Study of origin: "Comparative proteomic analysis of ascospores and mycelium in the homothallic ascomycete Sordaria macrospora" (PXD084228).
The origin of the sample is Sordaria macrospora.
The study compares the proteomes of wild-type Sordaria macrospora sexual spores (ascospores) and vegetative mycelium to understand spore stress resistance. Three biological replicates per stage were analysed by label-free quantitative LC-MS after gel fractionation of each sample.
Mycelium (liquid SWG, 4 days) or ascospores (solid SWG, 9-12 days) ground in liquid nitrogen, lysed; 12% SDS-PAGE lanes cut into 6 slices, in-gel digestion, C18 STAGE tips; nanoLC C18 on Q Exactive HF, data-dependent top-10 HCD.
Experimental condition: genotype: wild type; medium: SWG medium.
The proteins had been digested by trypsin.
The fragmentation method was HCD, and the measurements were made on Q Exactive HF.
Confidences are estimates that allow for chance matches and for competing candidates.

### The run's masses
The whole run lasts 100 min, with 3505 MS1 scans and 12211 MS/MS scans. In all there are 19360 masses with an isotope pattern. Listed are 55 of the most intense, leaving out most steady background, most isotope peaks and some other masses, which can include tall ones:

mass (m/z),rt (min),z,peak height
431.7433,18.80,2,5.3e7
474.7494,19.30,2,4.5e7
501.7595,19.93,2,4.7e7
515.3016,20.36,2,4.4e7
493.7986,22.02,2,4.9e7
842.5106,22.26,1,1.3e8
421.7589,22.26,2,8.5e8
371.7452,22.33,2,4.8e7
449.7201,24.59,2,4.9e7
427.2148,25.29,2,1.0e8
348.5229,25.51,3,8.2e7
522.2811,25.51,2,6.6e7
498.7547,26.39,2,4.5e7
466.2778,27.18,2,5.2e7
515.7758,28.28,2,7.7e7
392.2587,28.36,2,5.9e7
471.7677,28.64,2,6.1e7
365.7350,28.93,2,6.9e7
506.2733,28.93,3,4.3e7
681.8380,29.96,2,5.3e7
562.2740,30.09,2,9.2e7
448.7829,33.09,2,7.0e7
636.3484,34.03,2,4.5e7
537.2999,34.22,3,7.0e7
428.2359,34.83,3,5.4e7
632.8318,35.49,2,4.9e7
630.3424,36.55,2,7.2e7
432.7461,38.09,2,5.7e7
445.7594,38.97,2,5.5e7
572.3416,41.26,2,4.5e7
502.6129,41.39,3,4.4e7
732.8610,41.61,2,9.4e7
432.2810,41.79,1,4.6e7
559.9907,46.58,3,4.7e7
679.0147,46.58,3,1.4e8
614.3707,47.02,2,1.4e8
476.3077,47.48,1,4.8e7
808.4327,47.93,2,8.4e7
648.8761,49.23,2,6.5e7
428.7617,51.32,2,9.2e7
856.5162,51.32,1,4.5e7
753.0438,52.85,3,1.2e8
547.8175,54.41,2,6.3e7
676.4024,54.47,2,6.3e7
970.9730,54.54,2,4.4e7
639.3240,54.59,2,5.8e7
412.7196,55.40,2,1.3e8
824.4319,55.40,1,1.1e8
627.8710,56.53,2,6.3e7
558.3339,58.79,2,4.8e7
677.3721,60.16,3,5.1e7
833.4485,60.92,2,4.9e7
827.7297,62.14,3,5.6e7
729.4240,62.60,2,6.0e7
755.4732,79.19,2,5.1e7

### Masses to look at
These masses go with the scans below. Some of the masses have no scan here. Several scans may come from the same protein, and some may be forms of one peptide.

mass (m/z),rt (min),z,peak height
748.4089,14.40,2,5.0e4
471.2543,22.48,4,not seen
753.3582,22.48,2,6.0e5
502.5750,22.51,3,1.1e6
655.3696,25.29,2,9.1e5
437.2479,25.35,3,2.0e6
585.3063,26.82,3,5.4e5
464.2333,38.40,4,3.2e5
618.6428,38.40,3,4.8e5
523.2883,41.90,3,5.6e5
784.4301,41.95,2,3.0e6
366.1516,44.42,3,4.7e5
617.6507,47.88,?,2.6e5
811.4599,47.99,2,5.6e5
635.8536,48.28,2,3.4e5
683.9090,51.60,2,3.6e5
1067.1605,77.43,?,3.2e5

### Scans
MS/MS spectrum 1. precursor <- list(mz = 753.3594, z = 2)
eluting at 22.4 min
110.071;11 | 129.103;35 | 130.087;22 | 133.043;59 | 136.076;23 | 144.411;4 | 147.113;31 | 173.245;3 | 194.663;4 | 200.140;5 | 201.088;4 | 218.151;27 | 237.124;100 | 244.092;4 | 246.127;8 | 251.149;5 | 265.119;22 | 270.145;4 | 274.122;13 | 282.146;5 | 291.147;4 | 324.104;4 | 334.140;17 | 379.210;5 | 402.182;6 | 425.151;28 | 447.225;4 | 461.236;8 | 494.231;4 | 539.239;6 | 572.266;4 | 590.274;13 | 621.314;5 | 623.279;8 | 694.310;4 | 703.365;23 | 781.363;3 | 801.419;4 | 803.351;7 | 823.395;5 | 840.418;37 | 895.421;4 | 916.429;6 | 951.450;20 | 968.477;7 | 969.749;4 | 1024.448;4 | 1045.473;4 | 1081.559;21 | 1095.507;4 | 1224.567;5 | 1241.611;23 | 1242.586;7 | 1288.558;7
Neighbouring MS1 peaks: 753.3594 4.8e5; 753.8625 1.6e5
Putative IDs:
1) TYC[+57.0215]LQHLENEAK - 99%
Assigned peaks:
110.071: H immonium
129.103: y1-H2O
130.087: y1-NH3
133.043: C(cam) immonium
136.076: Y immonium
147.113: y1
200.140: y2-H2O
201.088: int(EA)
218.151: y2
237.124: a2
244.092: int(EN)
246.127: int(C[+57.0215]L-CO)
251.149: int(HL)
265.119: b2
274.122: int(C[+57.0215]L)
324.104: int(YC[+57.0215])
379.210: int(LQH)
402.182: b6 2+
425.151: b3
461.236: y4
539.239: int(C[+57.0215]LQH)
572.266: y5-H2O
590.274: y5
694.310: y11-NH3 2+
703.365: y6
803.351: b6
823.395: y7-NH3
840.418: y7
916.429: b7
951.450: y8-NH3
968.477: y8
1045.473: b8
1081.559: y9
1224.567: y10-NH3
1241.611: y10
1288.558: b10

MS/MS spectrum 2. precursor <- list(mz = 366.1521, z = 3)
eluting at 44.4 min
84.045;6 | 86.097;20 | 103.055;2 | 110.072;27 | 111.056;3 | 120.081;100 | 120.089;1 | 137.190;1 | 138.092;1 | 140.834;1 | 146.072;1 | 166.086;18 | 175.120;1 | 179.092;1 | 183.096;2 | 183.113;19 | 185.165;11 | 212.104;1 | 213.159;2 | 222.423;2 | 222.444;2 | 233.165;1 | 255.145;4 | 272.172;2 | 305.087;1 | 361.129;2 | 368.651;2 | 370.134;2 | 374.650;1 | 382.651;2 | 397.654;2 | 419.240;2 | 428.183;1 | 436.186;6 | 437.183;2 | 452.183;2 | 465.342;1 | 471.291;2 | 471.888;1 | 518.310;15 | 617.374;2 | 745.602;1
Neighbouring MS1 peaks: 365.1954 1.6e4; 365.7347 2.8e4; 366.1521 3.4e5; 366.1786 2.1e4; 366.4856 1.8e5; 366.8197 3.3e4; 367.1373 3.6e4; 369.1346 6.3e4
Putative IDs: no reliable match

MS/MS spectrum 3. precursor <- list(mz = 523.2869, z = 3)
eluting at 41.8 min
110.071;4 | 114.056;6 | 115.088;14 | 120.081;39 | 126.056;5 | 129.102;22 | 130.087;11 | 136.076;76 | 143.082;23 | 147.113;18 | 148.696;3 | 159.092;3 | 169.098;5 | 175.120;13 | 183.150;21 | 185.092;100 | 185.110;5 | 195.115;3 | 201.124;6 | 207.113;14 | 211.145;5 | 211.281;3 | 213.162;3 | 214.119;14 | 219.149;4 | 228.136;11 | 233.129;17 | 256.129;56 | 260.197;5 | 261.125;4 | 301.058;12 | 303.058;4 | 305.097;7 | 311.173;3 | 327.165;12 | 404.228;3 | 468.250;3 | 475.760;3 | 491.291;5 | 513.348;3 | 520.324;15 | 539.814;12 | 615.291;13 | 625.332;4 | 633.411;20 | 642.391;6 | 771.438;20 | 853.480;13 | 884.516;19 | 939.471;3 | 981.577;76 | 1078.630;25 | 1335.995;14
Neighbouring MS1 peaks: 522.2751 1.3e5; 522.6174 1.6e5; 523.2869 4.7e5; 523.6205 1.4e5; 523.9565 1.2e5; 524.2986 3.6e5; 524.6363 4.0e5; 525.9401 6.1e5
Putative IDs:
1) [+42.0106]-AAAAYPPLEERPLK - 99%
Assigned peaks:
114.056: b1
115.088: int(AA-CO)
129.102: y1-H2O
130.087: y1-NH3
136.076: Y immonium
143.082: int(AA)
147.113: y1
183.150: int(PL-CO)
185.092: b2
195.115: int(PP)
211.145: int(PL)
214.119: int(AAA)
228.136: a3
233.129: int(YP-CO)
256.129: b3
260.197: y2
261.125: int(YP)
327.165: b4
491.291: y8 2+
513.348: y4
539.814: y9 2+
625.332: int(PLEER)
642.391: y5
771.438: y6
884.516: y7
981.577: y8
1078.630: y9

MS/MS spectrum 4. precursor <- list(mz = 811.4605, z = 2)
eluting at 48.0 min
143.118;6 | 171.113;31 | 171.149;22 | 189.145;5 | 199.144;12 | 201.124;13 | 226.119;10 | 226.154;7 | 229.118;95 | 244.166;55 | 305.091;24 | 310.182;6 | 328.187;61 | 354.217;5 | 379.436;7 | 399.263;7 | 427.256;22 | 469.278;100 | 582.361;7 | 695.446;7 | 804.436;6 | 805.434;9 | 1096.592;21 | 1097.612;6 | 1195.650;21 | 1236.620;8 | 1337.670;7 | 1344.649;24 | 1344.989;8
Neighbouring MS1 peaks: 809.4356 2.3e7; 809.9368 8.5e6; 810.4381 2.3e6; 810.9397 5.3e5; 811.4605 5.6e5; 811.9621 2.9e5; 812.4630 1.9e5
Putative IDs:
1) VEVVVSNAELIPQPK - 99%
Assigned peaks:
171.149: int(VV-CO)
199.144: int(VV)
201.124: a2
226.119: int(PQ)
226.154: y2-H2O
229.118: b2
244.166: y2
328.187: b3
399.263: a4
427.256: b4
469.278: y4
582.361: y5
695.446: y6
1096.592: y10

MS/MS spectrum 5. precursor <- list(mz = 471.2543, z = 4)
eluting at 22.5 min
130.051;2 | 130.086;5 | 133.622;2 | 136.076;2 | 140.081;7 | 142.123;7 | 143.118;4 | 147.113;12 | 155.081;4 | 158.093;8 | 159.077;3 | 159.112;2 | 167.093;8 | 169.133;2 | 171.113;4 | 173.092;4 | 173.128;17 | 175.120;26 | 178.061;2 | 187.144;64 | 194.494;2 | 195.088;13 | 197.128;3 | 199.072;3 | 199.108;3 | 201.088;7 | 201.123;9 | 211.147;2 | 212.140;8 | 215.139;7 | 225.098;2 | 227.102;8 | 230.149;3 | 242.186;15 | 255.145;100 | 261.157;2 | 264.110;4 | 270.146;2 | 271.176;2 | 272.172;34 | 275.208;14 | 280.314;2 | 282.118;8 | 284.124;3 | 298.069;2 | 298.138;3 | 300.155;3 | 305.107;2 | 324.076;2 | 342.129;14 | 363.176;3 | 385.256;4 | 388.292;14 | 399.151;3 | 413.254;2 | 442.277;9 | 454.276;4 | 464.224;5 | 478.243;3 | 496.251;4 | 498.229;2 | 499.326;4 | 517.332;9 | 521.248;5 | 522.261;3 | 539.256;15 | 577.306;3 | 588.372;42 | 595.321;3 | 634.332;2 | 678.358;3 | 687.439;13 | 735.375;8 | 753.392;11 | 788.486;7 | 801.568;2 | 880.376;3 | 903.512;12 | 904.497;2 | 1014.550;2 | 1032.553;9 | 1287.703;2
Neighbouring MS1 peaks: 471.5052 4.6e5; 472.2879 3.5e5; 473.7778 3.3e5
Putative IDs:
1) TIGHSVTGPEDTVAELKK - 99%
Assigned peaks:
130.086: y1-NH3
147.113: y1
187.144: a2
197.128: b2-H2O
215.139: b2
264.110: int(GHS-H2O)
275.208: y2
282.118: int(GHS)
284.124: int(GPE)
300.155: int(VAE)
342.129: int(PED)
388.292: y3
399.151: int(GPED)
478.243: b5-H2O
496.251: b5
499.326: y4-H2O
517.332: y4
577.306: b6-H2O
588.372: y5
595.321: b6
678.358: b7-H2O
687.439: y6
735.375: b8-H2O
753.392: b8
788.486: y7
903.512: y8
1014.550: y9-H2O
1032.553: y9

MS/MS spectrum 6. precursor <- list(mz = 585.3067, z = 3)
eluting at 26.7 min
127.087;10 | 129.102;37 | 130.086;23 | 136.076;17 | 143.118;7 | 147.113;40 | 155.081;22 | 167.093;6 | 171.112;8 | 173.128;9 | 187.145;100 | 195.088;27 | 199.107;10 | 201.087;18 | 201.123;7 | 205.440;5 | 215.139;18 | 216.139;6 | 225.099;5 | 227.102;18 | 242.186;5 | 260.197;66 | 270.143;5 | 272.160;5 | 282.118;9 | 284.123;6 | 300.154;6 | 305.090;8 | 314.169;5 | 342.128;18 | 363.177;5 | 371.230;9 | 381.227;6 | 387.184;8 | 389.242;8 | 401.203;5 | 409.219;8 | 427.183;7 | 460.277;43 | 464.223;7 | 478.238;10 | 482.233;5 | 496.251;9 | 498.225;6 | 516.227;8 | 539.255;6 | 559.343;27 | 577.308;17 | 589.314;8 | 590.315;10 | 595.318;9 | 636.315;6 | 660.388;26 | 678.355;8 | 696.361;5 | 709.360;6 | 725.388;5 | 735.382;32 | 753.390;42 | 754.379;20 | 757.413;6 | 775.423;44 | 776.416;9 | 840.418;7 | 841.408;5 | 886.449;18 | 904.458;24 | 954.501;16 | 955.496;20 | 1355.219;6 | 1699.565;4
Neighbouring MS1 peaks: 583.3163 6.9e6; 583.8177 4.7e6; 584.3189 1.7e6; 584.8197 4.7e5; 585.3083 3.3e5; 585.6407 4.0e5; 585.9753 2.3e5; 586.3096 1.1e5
Relative to scan 5, the neutral mass is about 128.09 Da lighter. Recurring here: that scan's b2, b5, b6, b8 and y1. Moved by the same mass: that scan's y3 to 260.197 (y2 here), y4 to 389.242 (y3 here), y5 to 460.277 (y4 here), y6 to 559.343 (y5 here), y7 to 660.388 (y6 here).
Putative IDs:
1) TIGHSVTGPEDTVAELK - 99%
Assigned peaks:
127.087: int(GP-CO)
129.102: y1-H2O
130.086: y1-NH3
143.118: int(IG-CO)
147.113: y1
155.081: int(GP)
167.093: int(GH-CO)
171.112: int(IG)
173.128: int(VT-CO)
187.145: a2
195.088: int(GH)
199.107: int(PE-CO)
201.087: int(AE)
201.123: int(VT)
215.139: b2
225.099: int(HS)
227.102: int(PE)
242.186: y2-H2O
260.197: y2
272.160: b3
282.118: int(GHS)
284.123: int(GPE)
300.154: int(VAE)
314.169: int(AEL)
342.128: int(PED)
371.230: y3-H2O
381.227: a4
387.184: int(DTVA)
389.242: y3
401.203: int(TVAE)
409.219: b4
460.277: y4
478.238: b5-H2O
496.251: b5
559.343: y5
577.308: b6-H2O
595.318: b6
660.388: y6
678.355: b7-H2O
696.361: b7
735.382: b8-H2O
753.390: b8
757.413: y7-H2O
775.423: y7
886.449: y8-H2O
904.458: y8

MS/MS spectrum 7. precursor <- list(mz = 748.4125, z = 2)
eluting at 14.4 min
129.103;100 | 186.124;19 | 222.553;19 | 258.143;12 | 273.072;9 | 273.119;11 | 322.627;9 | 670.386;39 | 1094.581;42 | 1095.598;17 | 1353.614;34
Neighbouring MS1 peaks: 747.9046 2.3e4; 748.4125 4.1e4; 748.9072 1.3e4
Putative IDs:
1) SAGGKPANAAPAGGIQK via the M+1 peak - 60%
Assigned peaks:
129.103: y1-H2O
258.143: y2-NH3
273.119: b4
670.386: y7
1094.581: y12

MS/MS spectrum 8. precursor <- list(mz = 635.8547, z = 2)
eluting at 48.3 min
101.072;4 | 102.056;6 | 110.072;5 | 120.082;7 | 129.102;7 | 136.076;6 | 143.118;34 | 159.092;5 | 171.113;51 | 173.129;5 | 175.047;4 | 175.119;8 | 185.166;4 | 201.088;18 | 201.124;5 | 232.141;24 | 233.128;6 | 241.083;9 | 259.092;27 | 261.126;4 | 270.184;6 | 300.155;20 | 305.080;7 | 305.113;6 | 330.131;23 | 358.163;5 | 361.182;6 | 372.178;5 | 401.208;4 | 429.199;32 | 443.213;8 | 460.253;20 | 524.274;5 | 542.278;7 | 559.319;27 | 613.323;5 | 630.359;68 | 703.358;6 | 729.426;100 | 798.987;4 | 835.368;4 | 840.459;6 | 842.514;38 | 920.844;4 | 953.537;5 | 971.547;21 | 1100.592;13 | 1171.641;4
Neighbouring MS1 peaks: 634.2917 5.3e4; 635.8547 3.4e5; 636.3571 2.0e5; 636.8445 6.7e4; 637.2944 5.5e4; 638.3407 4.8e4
Putative IDs:
1) VAEEIVAVVEGR - 99%
Assigned peaks:
102.056: E immonium
143.118: a2
171.113: b2
175.119: y1
201.088: int(AE)
232.141: y2
241.083: int(EE-H2O)
259.092: int(EE)
270.184: int(VAV)
300.155: b3
330.131: int(AEE)
361.182: y3
372.178: int(EEI)
429.199: b4
443.213: int(AEEI)
460.253: y4
524.274: b5-H2O
542.278: b5
559.319: y5
613.323: y6-NH3
630.359: y6
729.426: y7
842.514: y8
953.537: y9-H2O
971.547: y9
1100.592: y10
1171.641: y11

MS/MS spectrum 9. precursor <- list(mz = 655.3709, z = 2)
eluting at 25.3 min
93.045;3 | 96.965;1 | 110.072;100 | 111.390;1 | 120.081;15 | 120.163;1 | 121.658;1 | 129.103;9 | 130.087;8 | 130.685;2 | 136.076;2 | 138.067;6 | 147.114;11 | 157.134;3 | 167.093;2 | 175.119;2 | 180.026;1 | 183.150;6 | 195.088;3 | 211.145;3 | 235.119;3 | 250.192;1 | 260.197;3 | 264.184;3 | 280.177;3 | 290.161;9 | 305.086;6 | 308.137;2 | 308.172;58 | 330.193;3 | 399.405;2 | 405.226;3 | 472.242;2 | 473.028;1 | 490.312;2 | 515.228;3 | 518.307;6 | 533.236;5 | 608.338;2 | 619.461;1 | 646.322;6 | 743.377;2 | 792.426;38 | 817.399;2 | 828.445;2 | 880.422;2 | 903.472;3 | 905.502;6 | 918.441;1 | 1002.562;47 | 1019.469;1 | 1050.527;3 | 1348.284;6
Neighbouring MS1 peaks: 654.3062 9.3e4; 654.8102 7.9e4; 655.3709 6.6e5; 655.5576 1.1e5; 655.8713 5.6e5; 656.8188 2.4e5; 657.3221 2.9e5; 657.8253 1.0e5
Putative IDs:
1) LGHPLPSNSFIK - 99%
Assigned peaks:
110.072: H immonium
120.081: F immonium
129.103: y1-H2O
130.087: y1-NH3
147.114: y1
167.093: int(GH-CO)
183.150: int(PL-CO)
195.088: int(GH)
211.145: int(PL)
235.119: int(HP)
260.197: y2
280.177: a3
290.161: b3-H2O
308.172: b3
405.226: b4
490.312: a5
518.307: b5
533.236: int(PSNSF)
608.338: y5
646.322: int(PSNSFI)
792.426: y7
903.472: b9
905.502: y8
1002.562: y9
1050.527: b10

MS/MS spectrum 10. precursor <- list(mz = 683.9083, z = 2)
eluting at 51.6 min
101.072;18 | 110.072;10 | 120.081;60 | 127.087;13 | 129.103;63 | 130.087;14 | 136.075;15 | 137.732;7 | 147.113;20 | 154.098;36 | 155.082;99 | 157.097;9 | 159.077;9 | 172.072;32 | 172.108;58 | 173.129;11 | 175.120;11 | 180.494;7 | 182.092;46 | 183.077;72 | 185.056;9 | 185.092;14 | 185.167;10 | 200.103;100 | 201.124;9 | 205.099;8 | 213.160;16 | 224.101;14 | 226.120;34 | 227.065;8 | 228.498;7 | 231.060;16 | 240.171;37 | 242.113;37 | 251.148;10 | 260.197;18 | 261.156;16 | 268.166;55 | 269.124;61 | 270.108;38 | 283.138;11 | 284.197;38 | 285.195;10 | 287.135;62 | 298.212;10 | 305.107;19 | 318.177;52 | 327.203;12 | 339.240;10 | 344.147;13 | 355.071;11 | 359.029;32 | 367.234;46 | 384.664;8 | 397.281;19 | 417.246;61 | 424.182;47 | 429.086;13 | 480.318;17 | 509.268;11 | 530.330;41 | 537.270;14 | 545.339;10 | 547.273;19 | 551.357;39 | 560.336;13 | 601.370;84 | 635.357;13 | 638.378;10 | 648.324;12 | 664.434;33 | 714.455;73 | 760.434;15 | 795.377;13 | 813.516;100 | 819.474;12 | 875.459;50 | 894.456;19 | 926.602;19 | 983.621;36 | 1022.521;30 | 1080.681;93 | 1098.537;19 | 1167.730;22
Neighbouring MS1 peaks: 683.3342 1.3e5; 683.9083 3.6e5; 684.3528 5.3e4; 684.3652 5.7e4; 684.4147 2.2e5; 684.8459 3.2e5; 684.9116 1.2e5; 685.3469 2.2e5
Putative IDs:
1) QASPGIVIALVGNK - 99%
Assigned peaks:
101.072: a1
127.087: int(PG-CO)
129.103: y1-H2O
130.087: y1-NH3
147.113: y1
155.082: int(PG)
157.097: int(VG)
159.077: int(AS)
172.072: int(GN)
172.108: a2
182.092: b2-H2O
183.077: b2-NH3
185.092: int(SP)
185.167: int(IV-CO)
200.103: b2
213.160: int(IV)
224.101: int(SPG-H2O)
242.113: int(SPG)
261.156: y2
268.166: int(PGI)
269.124: b3-H2O
270.108: b3-NH3
284.197: int(VIA)
287.135: b3
298.212: int(IAL)
318.177: y3
367.234: int(PGIV)
397.281: int(IVIA)
417.246: y4
424.182: b5-NH3
480.318: int(PGIVI)
530.330: y5
537.270: b6-NH3
551.357: int(PGIVIA)
601.370: y6
635.357: b7-H2O
714.455: y7
813.516: y8
819.474: b9-H2O
926.602: y9
983.621: y10
1080.681: y11

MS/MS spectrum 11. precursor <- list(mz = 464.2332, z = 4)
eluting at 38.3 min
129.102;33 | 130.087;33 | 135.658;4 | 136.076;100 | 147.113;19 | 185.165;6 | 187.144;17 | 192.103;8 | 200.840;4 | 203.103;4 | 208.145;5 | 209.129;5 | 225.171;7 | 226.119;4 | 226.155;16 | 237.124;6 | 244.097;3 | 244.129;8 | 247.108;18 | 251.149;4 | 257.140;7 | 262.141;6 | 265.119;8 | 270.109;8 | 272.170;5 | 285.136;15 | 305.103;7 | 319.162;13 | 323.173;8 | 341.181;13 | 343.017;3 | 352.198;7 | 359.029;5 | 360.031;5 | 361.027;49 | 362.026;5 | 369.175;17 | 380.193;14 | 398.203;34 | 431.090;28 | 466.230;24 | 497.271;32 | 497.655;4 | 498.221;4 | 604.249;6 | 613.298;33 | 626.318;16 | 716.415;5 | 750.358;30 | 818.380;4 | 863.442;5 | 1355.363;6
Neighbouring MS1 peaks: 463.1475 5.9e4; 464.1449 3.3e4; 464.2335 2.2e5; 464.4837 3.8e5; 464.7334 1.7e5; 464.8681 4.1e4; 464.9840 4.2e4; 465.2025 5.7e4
Putative IDs:
1) KPN[+0.9840]GVEYTTIHFFGDK - 98%
Assigned peaks:
129.102: y1-H2O
130.087: y1-NH3
136.076: Y immonium
147.113: y1
203.103: int(TT)
208.145: b2-H2O
209.129: b2-NH3
226.155: b2
237.124: int(YT-CO)
244.129: y2-H2O
247.108: int(YT-H2O)
251.149: int(IH)
257.140: int(HF-CO)
262.141: y2
265.119: int(YT)
270.109: int(PN[+0.9840]G)
285.136: int(HF)
319.162: y3
323.173: b3-H2O
341.181: b3
352.198: int(TIH)
369.175: int(PN[+0.9840]GV)
380.193: b4-H2O
398.203: b4
466.230: y4
497.271: b5
498.221: int(PN[+0.9840]GVE)
613.298: y5
626.318: b6
750.358: y6
863.442: y7

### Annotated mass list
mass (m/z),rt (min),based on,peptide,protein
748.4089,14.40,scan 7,SAGGKPANAAPAGGIQK via the M+1 peak (uncertain),"RRM domain-containing protein (A0A8S8ZGJ9), if the peptide is right"
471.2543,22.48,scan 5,TIGHSVTGPEDTVAELKK,Phosphomannomutase (A0A8S8ZKK7)
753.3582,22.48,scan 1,TYC[+57.0215]LQHLENEAK,Phosphomannomutase (A0A8S8ZKK7)
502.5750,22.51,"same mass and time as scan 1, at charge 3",TYC[+57.0215]LQHLENEAK,Phosphomannomutase (A0A8S8ZKK7)
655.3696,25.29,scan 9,LGHPLPSNSFIK,Phosphomannomutase (A0A8S8ZKK7)
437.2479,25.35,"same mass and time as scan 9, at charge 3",LGHPLPSNSFIK,Phosphomannomutase (A0A8S8ZKK7)
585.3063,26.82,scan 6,TIGHSVTGPEDTVAELK,Phosphomannomutase (A0A8S8ZKK7)
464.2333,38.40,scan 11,KPN[+0.9840]GVEYTTIHFFGDK,Phosphomannomutase (A0A8S8ZKK7)
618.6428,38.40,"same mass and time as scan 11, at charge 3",KPN[+0.9840]GVEYTTIHFFGDK,Phosphomannomutase (A0A8S8ZKK7)
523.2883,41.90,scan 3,[+42.0106]-AAAAYPPLEERPLK,Phosphomannomutase (A0A8S8ZKK7)
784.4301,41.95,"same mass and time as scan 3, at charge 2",[+42.0106]-AAAAYPPLEERPLK,Phosphomannomutase (A0A8S8ZKK7)
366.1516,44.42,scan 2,unknown,-
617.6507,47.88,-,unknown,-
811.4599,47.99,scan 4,VEVVVSNAELIPQPK,RRM domain-containing protein (A0A8S8ZGJ9)
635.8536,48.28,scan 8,VAEEIVAVVEGR,Small ribosomal subunit protein uS7m (A0A8S8ZLS5)
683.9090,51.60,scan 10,QASPGIVIALVGNK,Vacuolar protein sorting-associated protein 21 (A0A8S8ZRD8)
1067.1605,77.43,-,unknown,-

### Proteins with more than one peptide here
- Scans 1, 3, 5, 6, 9 and 11: 6 peptides of Phosphomannomutase (SMACR_00611, A0A8S8ZKK7). These scans cover residues 2-15, 91-102, 203-230 and 246-263 of its 267 residues.